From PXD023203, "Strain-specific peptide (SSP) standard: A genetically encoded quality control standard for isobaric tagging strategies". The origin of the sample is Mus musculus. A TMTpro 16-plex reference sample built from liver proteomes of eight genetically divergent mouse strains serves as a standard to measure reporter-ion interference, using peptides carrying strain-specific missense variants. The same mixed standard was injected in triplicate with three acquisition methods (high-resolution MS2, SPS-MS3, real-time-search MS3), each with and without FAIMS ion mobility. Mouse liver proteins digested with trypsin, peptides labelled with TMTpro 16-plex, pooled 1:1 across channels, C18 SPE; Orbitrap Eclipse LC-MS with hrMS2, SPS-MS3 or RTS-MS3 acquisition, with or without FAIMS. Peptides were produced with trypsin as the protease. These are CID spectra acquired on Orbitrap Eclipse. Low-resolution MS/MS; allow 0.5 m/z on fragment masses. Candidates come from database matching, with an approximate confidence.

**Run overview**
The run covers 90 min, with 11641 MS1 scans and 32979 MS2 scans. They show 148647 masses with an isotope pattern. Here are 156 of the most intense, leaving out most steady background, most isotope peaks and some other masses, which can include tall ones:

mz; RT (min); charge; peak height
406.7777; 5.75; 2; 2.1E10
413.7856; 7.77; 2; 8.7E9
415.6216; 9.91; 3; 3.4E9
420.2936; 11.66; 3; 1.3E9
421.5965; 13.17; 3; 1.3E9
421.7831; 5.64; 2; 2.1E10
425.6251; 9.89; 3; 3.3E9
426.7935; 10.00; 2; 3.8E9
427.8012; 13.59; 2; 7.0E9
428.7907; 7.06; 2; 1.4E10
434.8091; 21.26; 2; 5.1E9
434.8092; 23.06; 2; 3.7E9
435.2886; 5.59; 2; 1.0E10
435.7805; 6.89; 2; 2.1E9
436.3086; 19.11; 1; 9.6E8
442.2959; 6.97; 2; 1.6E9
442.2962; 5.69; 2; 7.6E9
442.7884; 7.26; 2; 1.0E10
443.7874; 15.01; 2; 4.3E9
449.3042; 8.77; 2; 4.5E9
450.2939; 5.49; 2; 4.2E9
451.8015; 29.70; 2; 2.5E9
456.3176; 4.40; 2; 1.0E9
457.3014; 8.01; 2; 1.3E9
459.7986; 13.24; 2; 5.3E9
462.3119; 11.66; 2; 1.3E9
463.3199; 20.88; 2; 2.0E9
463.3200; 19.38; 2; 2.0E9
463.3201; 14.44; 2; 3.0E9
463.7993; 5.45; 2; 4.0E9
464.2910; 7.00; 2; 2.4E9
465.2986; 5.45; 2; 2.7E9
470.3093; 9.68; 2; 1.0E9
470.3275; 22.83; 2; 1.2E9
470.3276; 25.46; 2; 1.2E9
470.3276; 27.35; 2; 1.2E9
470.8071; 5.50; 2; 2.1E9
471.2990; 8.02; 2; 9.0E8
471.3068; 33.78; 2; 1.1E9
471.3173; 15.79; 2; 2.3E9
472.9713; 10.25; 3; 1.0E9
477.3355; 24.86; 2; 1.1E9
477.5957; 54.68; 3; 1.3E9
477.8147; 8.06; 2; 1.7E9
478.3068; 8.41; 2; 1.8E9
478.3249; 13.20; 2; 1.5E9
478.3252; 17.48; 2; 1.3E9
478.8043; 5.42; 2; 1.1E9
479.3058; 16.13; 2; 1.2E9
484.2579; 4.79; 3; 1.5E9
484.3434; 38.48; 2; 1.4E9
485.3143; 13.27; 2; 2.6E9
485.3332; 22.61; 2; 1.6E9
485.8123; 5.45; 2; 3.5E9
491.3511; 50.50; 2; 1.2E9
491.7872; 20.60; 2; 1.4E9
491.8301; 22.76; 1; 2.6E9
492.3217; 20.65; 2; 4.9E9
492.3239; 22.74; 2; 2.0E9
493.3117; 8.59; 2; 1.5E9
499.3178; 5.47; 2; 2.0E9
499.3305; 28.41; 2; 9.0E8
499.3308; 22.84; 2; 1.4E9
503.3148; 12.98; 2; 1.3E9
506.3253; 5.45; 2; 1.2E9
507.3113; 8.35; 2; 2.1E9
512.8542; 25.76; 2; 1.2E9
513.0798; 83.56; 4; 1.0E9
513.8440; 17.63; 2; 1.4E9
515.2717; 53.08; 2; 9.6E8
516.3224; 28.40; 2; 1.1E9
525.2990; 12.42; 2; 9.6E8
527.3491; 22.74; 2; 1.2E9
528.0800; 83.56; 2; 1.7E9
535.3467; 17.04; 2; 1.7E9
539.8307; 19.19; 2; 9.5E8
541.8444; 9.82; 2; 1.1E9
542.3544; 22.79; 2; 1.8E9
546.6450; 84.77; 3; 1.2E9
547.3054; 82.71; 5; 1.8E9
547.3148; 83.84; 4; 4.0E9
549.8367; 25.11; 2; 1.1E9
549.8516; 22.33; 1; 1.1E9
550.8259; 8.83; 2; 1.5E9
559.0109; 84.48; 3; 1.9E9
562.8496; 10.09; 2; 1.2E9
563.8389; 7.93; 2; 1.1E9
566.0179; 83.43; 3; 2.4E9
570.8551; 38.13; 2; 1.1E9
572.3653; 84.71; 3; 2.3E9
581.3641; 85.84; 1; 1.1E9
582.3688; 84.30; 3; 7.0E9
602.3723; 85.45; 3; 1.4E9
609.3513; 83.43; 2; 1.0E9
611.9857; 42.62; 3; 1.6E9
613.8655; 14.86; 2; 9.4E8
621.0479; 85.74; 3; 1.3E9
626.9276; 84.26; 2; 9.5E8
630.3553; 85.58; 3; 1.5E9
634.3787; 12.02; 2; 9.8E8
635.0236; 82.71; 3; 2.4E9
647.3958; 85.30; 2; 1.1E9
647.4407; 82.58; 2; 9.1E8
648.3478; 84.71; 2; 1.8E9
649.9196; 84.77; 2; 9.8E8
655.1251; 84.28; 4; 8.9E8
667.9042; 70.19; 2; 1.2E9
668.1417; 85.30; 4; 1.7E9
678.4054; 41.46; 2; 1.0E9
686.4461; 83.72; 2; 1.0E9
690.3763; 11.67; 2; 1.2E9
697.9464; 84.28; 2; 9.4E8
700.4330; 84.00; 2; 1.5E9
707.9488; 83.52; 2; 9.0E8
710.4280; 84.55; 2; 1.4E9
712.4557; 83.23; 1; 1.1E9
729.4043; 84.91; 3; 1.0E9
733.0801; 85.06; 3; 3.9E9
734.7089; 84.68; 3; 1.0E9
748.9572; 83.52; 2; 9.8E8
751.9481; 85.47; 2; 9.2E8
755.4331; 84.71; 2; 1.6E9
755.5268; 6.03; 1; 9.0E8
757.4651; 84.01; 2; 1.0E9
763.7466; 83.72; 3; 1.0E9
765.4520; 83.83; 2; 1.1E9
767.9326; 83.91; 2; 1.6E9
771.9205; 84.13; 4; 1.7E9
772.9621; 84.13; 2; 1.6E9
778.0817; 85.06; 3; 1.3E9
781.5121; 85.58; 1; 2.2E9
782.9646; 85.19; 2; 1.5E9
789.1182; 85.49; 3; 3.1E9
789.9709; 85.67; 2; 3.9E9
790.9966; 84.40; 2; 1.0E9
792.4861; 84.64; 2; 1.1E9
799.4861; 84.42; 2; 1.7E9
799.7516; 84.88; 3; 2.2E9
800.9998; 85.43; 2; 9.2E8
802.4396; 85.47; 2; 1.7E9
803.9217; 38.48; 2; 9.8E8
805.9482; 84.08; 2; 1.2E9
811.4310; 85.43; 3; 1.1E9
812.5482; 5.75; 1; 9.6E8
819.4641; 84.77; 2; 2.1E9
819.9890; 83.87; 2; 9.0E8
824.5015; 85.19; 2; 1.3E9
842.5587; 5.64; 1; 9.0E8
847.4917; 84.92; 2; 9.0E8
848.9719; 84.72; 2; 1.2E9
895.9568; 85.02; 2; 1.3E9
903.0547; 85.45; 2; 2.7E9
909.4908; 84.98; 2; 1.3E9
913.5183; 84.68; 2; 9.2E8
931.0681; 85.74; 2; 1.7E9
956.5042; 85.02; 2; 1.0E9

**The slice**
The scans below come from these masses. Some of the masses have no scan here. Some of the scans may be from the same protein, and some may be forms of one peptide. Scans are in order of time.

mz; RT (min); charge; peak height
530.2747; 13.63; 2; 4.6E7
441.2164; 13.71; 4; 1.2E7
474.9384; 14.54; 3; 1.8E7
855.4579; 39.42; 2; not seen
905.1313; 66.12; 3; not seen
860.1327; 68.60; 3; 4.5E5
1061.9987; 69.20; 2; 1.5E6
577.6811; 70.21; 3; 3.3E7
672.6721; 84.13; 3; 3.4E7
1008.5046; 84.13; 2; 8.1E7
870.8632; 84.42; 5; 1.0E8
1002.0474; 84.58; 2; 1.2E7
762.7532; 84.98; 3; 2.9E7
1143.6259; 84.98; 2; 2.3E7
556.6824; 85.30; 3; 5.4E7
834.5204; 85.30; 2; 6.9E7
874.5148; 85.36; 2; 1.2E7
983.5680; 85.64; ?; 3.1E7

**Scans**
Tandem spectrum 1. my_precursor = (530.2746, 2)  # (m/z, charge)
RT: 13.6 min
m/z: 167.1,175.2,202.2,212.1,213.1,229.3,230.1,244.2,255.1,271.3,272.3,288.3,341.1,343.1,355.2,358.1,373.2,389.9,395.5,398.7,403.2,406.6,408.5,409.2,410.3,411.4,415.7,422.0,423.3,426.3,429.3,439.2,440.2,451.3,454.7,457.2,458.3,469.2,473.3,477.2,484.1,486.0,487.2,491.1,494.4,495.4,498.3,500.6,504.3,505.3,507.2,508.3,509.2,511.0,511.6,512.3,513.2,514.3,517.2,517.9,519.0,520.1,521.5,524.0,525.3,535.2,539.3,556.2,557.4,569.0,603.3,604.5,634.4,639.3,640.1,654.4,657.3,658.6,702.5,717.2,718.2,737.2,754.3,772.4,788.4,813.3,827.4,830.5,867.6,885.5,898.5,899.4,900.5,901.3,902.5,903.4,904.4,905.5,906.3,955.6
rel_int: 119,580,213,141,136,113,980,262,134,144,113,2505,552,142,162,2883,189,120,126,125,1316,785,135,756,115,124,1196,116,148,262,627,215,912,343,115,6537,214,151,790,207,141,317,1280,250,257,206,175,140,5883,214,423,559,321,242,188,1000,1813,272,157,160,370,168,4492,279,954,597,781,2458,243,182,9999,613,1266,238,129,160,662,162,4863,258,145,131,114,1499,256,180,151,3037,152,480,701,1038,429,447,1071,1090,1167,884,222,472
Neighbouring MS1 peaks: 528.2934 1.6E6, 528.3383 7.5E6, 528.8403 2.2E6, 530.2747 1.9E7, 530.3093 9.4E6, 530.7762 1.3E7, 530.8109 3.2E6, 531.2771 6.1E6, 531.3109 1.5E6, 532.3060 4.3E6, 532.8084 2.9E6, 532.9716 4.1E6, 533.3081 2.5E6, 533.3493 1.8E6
Match: none found

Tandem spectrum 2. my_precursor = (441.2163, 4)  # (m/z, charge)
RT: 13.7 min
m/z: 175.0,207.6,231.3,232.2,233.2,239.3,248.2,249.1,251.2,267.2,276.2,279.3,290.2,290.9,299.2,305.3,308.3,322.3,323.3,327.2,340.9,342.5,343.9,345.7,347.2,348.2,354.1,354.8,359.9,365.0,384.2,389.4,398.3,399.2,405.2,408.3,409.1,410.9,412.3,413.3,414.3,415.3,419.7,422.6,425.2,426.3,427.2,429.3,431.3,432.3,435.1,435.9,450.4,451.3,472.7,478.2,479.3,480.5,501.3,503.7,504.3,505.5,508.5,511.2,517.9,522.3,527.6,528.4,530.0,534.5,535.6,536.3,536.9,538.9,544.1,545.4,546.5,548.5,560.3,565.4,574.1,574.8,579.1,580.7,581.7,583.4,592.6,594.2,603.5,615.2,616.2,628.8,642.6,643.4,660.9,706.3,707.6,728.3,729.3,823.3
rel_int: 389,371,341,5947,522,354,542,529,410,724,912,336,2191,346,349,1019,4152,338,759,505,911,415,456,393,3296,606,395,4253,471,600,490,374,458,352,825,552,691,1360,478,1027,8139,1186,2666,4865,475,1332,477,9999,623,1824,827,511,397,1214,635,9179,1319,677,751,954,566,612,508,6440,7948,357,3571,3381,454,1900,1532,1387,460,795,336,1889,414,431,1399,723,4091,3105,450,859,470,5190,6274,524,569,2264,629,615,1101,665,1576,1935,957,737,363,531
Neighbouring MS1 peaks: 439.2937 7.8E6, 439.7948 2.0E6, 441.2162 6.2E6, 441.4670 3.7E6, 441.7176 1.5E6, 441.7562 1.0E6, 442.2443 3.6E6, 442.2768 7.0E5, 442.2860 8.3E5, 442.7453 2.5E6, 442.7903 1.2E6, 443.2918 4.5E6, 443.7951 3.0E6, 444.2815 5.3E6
Match: (tmtpro)-HHEYYLHMDGR (prob. 0.99)
Fragment annotation: 232.2: y2, 347.2: y3, 478.2: y4, 615.2: y5, 308.3: y5++, 527.6: y8++, 592.6: y9++, 660.9: y10++, 290.2: b2++, 354.8: b3++, 517.9: b5++, 574.1: b6++, 429.3: b7+++, 511.2: b9+++, 414.3: a1, 479.3: y4 isotope, 616.2: y5 isotope

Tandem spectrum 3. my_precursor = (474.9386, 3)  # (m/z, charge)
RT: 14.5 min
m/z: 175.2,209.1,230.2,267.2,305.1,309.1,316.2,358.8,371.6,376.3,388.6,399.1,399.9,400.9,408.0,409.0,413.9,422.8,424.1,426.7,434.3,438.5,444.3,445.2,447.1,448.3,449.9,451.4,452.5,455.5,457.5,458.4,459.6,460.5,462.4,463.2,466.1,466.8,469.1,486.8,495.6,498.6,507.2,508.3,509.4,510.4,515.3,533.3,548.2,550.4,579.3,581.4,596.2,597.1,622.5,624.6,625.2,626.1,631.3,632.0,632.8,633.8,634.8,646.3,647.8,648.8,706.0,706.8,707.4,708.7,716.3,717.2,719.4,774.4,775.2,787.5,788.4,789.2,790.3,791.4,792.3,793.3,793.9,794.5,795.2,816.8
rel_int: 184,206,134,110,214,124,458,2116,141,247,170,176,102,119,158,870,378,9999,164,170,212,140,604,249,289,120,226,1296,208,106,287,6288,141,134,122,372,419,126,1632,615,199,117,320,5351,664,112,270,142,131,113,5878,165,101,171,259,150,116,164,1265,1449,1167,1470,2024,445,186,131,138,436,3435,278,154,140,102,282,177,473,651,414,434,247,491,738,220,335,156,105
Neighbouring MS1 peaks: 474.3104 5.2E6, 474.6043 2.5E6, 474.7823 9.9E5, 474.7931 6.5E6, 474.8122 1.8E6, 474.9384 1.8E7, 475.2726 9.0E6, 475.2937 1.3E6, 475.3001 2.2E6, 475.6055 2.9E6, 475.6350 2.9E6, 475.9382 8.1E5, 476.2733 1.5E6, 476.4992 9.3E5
Match: (tmtpro)-AAMEHAGK(tmtpro) (prob. 0.98)
Fragment annotation: 451.4: y1, 508.3: y2, 579.3: y3, 358.8: y4++, 376.3: b1, 447.1: b2, 707.4: b4, 422.8: b5++, 458.4: b6++, 486.8: b7++, 434.3: y1-NH3, 469.1: parent-H2O+++, 448.3: b2 isotope, 452.5: y1 isotope, 509.4: y2 isotope

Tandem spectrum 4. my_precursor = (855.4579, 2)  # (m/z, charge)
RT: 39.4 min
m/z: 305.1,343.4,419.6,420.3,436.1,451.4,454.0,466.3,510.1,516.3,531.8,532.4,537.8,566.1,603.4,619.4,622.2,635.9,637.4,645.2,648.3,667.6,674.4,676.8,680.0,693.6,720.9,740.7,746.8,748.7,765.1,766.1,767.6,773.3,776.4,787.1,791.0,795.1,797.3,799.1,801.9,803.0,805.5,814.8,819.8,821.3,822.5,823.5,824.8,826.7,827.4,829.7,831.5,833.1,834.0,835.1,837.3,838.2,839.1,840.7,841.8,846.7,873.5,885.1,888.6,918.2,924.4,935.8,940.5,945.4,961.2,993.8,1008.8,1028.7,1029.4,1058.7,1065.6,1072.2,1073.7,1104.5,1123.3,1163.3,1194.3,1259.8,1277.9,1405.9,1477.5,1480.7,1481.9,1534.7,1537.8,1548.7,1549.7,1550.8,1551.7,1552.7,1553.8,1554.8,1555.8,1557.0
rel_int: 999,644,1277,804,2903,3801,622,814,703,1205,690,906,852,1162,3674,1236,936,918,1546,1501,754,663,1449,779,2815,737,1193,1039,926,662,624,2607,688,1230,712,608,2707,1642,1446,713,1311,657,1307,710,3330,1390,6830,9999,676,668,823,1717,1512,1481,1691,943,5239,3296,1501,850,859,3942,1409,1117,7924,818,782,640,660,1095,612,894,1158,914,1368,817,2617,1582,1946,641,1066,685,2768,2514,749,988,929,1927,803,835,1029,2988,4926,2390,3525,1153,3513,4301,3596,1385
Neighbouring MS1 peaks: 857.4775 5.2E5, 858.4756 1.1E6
Match: (tmtpro)-PNEGADGQWK(tmtpro) (prob. 0.99)
Fragment annotation: 451.4: y1, 637.4: y2, 822.5: y4, 1008.8: y6, 1065.6: y7, 516.3: b2, 645.2: b3, 773.3: b5, 888.6: b6, 945.4: b7, 1073.7: b8, 1259.8: b9, 619.4: y2-H2O, 805.5: y4-NH3, 674.4: a4, 846.7: parent-H2O++

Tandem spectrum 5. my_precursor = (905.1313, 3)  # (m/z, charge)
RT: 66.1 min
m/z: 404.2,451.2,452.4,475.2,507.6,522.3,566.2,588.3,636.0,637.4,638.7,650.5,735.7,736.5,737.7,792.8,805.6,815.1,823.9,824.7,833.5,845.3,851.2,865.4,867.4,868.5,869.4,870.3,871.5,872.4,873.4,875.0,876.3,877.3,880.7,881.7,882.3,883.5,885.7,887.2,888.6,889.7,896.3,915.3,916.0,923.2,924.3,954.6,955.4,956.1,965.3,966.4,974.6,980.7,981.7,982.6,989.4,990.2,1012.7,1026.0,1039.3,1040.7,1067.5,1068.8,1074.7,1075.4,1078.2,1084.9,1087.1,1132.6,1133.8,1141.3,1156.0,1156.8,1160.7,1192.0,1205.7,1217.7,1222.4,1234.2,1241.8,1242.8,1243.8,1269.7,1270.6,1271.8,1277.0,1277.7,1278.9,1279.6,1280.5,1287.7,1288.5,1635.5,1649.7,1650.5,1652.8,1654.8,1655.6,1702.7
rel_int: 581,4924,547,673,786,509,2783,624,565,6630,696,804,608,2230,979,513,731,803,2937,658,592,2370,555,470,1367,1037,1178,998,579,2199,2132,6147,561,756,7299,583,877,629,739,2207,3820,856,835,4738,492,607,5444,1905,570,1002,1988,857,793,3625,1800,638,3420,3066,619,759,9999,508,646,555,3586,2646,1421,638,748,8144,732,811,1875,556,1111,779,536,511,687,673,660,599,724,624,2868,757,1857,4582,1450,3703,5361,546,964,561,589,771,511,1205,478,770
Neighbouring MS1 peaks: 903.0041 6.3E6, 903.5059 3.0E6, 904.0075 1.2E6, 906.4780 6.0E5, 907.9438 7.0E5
Match: (tmtpro)-VHTVRDEEC(cam)SELSMVADK(tmtpro) (prob. 0.99)
Fragment annotation: 451.2: y1, 566.2: y2, 637.4: y3, 736.5: y4, 867.4: y5, 954.6: y6, 1067.5: y7, 1087.1: y16++, 1156.0: y17++, 404.2: b1, 1012.7: b6, 1270.6: b8, 823.9: b11++, 880.7: b12++, 924.3: b13++, 989.4: b14++, 1039.3: b15++, 1074.7: b16++, 815.1: b11-H2O++, 980.7: b14-H2O++, 452.4: y1 isotope, 737.7: y4 isotope, 955.4: y6 isotope

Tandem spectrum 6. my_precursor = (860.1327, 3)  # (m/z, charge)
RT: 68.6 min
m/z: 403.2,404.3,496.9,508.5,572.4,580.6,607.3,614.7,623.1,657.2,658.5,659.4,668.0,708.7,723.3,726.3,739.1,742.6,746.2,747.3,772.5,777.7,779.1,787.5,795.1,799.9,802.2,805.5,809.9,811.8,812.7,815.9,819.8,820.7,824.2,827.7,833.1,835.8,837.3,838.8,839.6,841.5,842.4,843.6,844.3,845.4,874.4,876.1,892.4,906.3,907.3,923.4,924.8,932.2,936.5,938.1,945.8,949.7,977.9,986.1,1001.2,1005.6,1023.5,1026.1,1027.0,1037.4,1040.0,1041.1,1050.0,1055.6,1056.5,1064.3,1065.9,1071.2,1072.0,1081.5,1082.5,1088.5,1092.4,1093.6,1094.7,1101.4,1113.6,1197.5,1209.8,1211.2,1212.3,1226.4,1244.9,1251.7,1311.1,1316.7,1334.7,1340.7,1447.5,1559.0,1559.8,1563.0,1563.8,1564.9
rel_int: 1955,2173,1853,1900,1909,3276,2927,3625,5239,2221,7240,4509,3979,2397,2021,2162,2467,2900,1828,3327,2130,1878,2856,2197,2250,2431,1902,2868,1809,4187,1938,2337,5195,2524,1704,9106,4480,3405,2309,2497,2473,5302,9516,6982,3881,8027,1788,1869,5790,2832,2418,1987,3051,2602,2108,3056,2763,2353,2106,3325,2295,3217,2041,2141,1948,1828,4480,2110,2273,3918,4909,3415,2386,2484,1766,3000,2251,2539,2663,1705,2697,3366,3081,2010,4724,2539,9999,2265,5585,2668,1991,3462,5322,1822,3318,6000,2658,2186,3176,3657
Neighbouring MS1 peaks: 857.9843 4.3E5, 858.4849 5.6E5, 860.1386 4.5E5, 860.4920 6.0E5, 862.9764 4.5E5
Match: (tmtpro)-TDEPVSGATTAPAALSPQEK(tmtpro) (prob. 0.90)
Fragment annotation: 805.5: y4, 403.2: y4++, 892.4: y5, 1005.6: y6, 1244.9: y9, 658.5: y10++, 795.1: y13++, 747.3: b4, 1334.7: b11, 668.0: b11++, 844.3: b15++, 936.5: b17++, 1055.6: b19-H2O++, 787.5: b14++ or y4-H2O

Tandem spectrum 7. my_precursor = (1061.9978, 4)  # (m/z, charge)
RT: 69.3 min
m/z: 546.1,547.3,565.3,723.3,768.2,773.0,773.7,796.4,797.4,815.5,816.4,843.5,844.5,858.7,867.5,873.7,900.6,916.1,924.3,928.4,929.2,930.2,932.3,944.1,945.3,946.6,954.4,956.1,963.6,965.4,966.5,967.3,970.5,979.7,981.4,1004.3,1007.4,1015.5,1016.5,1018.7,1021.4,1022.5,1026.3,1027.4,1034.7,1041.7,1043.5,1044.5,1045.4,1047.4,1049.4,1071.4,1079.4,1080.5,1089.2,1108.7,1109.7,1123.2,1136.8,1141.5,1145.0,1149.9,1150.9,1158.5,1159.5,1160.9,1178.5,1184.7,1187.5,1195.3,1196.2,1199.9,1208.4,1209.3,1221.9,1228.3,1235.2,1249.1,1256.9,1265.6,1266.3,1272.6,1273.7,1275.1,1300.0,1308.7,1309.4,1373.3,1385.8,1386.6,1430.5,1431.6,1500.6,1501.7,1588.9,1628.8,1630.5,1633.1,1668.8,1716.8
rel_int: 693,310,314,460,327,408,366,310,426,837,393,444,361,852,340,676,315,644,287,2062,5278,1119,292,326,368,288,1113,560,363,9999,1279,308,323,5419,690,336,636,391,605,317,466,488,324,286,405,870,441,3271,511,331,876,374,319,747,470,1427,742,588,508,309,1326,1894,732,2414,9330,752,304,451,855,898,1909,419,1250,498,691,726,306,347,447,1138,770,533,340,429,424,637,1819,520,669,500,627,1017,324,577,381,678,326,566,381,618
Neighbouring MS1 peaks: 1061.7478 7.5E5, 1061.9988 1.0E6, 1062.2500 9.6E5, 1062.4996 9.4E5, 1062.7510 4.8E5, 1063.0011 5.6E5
Match: (tmtpro)-QISYNC(cam)SDLDQSN(deam)VTEETPEGEEHPVADTENK(tmtpro) (prob. 0.40); or (tmtpro)-QISYN(deam)C(cam)SDLDQSNVTEETPEGEEHPVADTENK(tmtpro) (prob. 0.15); or (tmtpro)-QISYNC(cam)SDLDQSNVTEETPEGEEHPVADTENK(tmtpro) isolated at M+1 (prob. 0.15); or (tmtpro)-QISYNC(cam)SDLDQ(deam)SNVTEETPEGEEHPVADTENK(tmtpro) (prob. 0.10)
Fragment annotation for the leading candidate: 565.3: y2, 981.4: y6, 815.5: y12++, 928.4: y14++, 1043.5: y16++, 1158.5: y18++, 1208.4: y19++, 1265.6: y20++, 1309.4: y21++, 1373.3: y22++, 954.4: y23+++, 796.4: b4, 1272.6: b8, 1385.8: b9, 1500.6: b10, 1628.8: b11, 858.7: b12++, 965.4: b14++, 1145.0: b17++, 1273.7: b8 isotope, 1386.6: b9 isotope

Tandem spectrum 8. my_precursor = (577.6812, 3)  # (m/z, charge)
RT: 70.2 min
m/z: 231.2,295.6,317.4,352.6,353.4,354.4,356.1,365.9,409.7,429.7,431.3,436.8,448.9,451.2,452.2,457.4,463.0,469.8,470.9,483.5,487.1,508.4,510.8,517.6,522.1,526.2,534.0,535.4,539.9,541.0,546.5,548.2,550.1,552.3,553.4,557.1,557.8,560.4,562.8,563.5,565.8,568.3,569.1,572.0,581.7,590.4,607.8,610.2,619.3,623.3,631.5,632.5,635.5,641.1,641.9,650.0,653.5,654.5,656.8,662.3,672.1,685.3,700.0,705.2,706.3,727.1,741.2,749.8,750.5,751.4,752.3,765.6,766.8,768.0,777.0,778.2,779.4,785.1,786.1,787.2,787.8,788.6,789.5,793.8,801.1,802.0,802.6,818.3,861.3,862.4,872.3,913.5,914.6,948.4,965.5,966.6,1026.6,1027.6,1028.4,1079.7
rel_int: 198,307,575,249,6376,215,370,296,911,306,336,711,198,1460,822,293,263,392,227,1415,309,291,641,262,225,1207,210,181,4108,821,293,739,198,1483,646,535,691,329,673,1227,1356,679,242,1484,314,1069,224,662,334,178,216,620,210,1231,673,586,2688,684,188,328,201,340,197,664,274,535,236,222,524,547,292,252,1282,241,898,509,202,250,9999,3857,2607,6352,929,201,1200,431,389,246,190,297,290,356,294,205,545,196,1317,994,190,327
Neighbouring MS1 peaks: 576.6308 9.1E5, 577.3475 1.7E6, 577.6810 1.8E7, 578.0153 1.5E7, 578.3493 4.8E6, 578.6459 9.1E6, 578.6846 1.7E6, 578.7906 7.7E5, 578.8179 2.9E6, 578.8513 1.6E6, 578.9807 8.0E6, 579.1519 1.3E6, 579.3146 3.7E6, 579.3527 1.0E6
Match: (tmtpro)-REDLFITTK(tmtpro) (prob. 0.50); or (tmtpro)-REDIFLTTK(tmtpro) (prob. 0.50)
Fragment annotation for the leading candidate: 451.2: y1, 552.3: y2, 653.5: y3, 766.8: y4, 913.5: y5, 1026.6: y6, 353.4: b3++, 409.7: b4++, 965.5: b5, 483.5: b5++, 539.9: b6++, 641.1: b8++, 590.4: b2 or b7++, 553.4: y2 isotope, 654.5: y3 isotope, 966.6: b5 isotope, 1027.6: y6 isotope

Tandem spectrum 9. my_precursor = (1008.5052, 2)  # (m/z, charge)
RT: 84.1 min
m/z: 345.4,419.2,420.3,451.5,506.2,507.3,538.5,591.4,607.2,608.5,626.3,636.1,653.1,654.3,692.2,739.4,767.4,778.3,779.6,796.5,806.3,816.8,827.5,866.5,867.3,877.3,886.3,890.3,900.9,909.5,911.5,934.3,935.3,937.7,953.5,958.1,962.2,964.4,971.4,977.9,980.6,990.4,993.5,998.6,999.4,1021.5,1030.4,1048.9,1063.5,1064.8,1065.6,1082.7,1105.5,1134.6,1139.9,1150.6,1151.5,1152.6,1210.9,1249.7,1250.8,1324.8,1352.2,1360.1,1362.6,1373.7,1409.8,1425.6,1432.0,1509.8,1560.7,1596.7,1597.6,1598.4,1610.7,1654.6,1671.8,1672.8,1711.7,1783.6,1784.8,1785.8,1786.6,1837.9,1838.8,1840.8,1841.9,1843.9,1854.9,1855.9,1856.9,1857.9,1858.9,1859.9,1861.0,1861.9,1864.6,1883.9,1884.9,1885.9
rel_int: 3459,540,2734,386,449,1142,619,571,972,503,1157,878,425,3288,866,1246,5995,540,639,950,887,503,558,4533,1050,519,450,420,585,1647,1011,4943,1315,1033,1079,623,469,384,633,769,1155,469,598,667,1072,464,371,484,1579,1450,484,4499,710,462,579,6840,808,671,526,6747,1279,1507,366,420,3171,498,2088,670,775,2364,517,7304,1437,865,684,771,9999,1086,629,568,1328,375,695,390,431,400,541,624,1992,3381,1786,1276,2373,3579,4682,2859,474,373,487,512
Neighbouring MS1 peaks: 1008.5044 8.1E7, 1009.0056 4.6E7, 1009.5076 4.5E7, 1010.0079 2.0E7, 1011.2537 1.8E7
Match: (tmtpro)-DSFIVSEGANTMDIGR (prob. 0.99)
Fragment annotation: 345.4: y3, 591.4: y5, 692.2: y6, 806.3: y7, 877.3: y8, 934.3: y9, 1063.5: y10, 1150.6: y11, 1249.7: y12, 1362.6: y13, 1509.8: y14, 1596.7: y15, 420.3: b1, 507.3: b2, 654.3: b3, 767.4: b4, 866.5: b5, 953.5: b6, 1082.7: b7, 1324.8: b10, 1425.6: b11, 1671.8: b13, 1784.8: b14, 1841.9: b15, 626.3: a3, 739.4: a4, 999.4: parent-H2O++, 935.3: y9 isotope, 1151.5: y11 isotope, 1250.8: y12 isotope, 1597.6: y15 isotope, 1672.8: b13 isotope, 1785.8: b14 isotope

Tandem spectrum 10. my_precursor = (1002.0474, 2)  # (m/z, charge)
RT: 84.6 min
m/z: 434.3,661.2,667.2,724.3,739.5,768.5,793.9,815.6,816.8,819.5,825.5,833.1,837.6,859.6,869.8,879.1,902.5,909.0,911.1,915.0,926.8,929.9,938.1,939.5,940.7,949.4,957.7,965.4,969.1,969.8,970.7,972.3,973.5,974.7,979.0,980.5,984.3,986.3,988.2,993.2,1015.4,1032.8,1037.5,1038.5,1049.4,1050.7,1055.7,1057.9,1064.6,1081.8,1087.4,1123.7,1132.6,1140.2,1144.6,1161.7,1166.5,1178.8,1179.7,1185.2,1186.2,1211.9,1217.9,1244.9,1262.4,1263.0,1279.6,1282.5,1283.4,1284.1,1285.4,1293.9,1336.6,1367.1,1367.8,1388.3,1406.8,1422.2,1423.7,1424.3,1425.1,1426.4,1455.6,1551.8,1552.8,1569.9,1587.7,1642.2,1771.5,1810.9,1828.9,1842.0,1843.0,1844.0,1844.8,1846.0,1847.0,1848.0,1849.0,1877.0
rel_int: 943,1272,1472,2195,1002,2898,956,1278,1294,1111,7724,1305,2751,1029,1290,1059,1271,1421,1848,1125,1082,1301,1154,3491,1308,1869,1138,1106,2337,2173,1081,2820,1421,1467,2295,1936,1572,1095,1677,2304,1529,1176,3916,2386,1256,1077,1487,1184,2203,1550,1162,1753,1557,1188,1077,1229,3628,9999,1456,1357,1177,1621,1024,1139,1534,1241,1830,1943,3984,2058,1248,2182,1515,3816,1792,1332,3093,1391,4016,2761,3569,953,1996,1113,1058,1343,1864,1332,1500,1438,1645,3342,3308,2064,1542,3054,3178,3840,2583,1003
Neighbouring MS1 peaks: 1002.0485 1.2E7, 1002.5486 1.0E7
Match: (tmtpro)-EYLDNVQLGHILER (prob. 0.99)
Fragment annotation: 724.3: y6, 837.6: y7, 1064.6: y9, 1178.8: y10, 1406.8: y12, 1569.9: y13, 434.3: b1, 825.5: b4, 939.5: b5, 1038.5: b6, 1166.5: b7, 1279.6: b8, 1336.6: b9, 1828.9: b13, 819.5: y7-H2O, 1551.8: y13-H2O, 1810.9: b13-H2O, 993.2: parent-H2O++, 940.7: b5 isotope, 1179.7: y10 isotope

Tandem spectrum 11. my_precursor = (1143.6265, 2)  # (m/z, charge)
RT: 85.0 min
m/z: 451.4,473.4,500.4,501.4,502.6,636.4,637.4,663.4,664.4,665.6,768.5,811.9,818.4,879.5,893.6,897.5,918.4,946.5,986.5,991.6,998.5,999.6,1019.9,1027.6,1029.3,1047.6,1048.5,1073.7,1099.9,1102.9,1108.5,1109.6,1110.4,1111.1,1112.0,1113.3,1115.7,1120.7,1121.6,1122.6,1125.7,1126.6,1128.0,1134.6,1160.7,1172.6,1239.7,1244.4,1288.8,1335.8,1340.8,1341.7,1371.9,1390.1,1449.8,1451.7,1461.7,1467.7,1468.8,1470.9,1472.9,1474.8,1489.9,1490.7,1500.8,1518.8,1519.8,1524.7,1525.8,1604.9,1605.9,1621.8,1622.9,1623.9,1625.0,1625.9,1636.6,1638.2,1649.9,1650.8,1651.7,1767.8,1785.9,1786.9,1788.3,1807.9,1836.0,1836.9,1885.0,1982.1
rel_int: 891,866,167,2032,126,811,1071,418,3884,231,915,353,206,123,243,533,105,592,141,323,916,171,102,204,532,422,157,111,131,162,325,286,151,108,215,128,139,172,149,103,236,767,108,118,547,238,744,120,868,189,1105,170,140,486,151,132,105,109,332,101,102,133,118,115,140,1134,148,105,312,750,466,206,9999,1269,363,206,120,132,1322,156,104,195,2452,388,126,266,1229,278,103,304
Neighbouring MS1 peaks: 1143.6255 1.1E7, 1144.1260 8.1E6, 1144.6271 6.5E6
Match: (tmtpro)-PVYPGQTLQTEMWK(tmtpro) (prob. 0.99)
Fragment annotation: 451.4: y1, 637.4: y2, 768.5: y3, 897.5: y4, 998.5: y5, 1126.6: y6, 1239.7: y7, 1340.8: y8, 1468.8: y9, 1525.8: y10, 1622.9: y11, 811.9: y11++, 1785.9: y12, 893.6: y12++, 501.4: b2, 664.4: b3, 818.4: b5, 946.5: b6, 1047.6: b7, 1160.7: b8, 1288.8: b9, 1518.8: b11, 1649.9: b12, 1836.0: b13, 1108.5: y6-H2O, 1604.9: y11-H2O, 473.4: a2, 636.4: a3, 1621.8: a12, 1807.9: a13, 502.6: b2 isotope, 665.6: b3 isotope, 999.6: y5 isotope, 1048.5: b7 isotope, 1341.7: y8 isotope, 1519.8: b11 isotope, 1623.9: y11 isotope, 1650.8: b12 isotope, 1786.9: y12 isotope, 1836.9: b13 isotope

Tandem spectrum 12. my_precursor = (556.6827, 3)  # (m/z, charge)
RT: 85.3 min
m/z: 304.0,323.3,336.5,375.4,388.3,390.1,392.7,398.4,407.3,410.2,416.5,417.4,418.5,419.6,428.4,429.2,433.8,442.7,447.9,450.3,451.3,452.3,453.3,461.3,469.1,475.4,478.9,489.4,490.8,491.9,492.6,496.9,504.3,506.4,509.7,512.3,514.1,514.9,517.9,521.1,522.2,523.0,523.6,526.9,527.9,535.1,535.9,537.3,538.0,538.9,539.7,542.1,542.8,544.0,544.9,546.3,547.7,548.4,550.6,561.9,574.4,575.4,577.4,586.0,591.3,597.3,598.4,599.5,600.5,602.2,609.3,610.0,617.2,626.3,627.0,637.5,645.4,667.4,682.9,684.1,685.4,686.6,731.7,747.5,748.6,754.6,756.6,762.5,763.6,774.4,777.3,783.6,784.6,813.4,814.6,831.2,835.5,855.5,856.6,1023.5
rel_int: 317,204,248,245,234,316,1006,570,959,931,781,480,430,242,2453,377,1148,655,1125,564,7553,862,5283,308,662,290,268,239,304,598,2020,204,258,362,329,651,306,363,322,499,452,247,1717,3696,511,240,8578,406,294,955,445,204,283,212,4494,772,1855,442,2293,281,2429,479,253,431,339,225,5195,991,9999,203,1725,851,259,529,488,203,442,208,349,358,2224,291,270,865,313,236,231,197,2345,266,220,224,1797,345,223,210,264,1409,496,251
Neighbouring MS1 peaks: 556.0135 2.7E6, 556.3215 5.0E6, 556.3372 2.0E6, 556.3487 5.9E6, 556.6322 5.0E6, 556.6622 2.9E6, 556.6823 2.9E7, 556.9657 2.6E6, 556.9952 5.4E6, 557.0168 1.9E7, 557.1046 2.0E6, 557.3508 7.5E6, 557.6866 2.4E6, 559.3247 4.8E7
Match: (tmtpro)-GIVPLAQSFK(tmtpro) (prob. 0.99)
Fragment annotation: 451.3: y1, 598.4: y2, 685.4: y3, 813.4: y4, 407.3: y4++, 547.7: y7++, 475.4: b2, 574.4: b3, 784.6: b5, 392.7: b5++, 855.5: b6, 428.4: b6++, 492.6: b7++, 535.9: b8++, 609.3: b9++, 667.4: y3-H2O, 433.8: y5-H2O++, 538.9: y7-H2O++, 526.9: b8-H2O++, 600.5: b9-H2O++, 452.3: y1 isotope, 575.4: b3 isotope, 599.5: y2 isotope, 814.6: y4 isotope, 856.6: b6 isotope

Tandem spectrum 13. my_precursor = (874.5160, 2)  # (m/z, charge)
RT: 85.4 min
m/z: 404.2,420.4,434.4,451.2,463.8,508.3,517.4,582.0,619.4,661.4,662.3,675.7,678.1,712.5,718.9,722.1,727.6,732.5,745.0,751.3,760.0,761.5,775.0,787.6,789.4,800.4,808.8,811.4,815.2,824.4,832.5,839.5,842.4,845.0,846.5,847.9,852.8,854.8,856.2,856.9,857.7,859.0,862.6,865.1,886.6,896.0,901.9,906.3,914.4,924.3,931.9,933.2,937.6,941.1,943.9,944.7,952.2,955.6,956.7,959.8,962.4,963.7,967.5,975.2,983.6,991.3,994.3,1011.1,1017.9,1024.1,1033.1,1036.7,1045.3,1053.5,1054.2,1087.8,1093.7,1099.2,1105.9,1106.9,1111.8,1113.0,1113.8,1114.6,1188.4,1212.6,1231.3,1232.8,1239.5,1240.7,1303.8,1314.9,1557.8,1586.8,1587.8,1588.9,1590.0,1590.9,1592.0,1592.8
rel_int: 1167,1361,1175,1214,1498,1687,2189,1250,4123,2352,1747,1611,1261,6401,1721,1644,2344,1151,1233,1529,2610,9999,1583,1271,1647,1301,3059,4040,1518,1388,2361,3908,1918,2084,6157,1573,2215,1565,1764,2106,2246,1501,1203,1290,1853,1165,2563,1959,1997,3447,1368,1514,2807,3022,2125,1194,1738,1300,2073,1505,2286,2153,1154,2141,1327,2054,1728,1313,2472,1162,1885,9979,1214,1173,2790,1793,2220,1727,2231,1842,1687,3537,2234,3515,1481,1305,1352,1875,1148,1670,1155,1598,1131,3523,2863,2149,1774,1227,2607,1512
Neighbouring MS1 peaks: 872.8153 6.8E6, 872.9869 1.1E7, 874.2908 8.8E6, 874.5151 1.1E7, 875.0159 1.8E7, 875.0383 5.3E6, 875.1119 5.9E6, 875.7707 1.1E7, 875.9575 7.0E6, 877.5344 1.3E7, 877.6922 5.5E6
Match: (tmtpro)-ENLYLVGFGK(tmtpro) (prob. 0.99)
Fragment annotation: 451.2: y1, 508.3: y2, 712.5: y4, 811.4: y5, 924.3: y6, 1087.8: y7, 1314.9: y9, 661.4: b3, 824.4: b4, 937.6: b5, 1036.7: b6, 1093.7: b7, 1240.7: b8, 434.4: b1 or y1-NH3

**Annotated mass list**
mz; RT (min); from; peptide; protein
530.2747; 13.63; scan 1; unknown; -
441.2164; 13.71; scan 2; (tmtpro)-HHEYYLHMDGR; Abcd3
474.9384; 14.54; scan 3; (tmtpro)-AAMEHAGK(tmtpro); Glyctk
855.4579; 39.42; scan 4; (tmtpro)-PNEGADGQWK(tmtpro); Serbp1
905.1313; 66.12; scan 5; (tmtpro)-VHTVRDEEC(cam)SELSMVADK(tmtpro); Mup17
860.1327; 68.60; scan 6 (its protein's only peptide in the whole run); (tmtpro)-TDEPVSGATTAPAALSPQEK(tmtpro); Tns1 (rests on one peptide)
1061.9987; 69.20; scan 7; (tmtpro)-QISYNC(cam)SDLDQSN(deam)VTEETPEGEEHPVADTENK(tmtpro) (only a guess); Serbp1, if the peptide is right
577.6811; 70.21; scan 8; (tmtpro)-REDLFITTK(tmtpro) (I or L uncertain); Akr1c13
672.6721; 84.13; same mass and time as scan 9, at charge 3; (tmtpro)-DSFIVSEGANTMDIGR; Hacl1
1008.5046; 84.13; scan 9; (tmtpro)-DSFIVSEGANTMDIGR; Hacl1
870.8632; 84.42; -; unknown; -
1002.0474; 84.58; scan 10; (tmtpro)-EYLDNVQLGHILER; Abcd3
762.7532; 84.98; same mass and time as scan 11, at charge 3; (tmtpro)-PVYPGQTLQTEMWK(tmtpro); Hsd17b4
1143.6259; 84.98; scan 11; (tmtpro)-PVYPGQTLQTEMWK(tmtpro); Hsd17b4
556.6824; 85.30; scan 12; (tmtpro)-GIVPLAQSFK(tmtpro); Akr1c13
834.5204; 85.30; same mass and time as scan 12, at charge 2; (tmtpro)-GIVPLAQSFK(tmtpro); Akr1c13
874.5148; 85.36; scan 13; (tmtpro)-ENLYLVGFGK(tmtpro); Glyctk
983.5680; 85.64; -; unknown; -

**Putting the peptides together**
- Scans 2 and 10: 2 peptides of ATP-binding cassette sub-family D member 3 (Abcd3, P55096). These scans cover residues 544-557 and 632-642 of its 659 residues.
- Scans 3 and 13: 2 peptides of Glycerate kinase (Glyctk, Q8QZY2). These scans cover residues 79-88 and 118-125 of its 523 residues.
- Scans 8 and 12: 2 peptides of Aldo-keto reductase family 1 member C13 (Akr1c13, Q8VC28). These scans cover residues 76-84 and 264-273 of its 323 residues.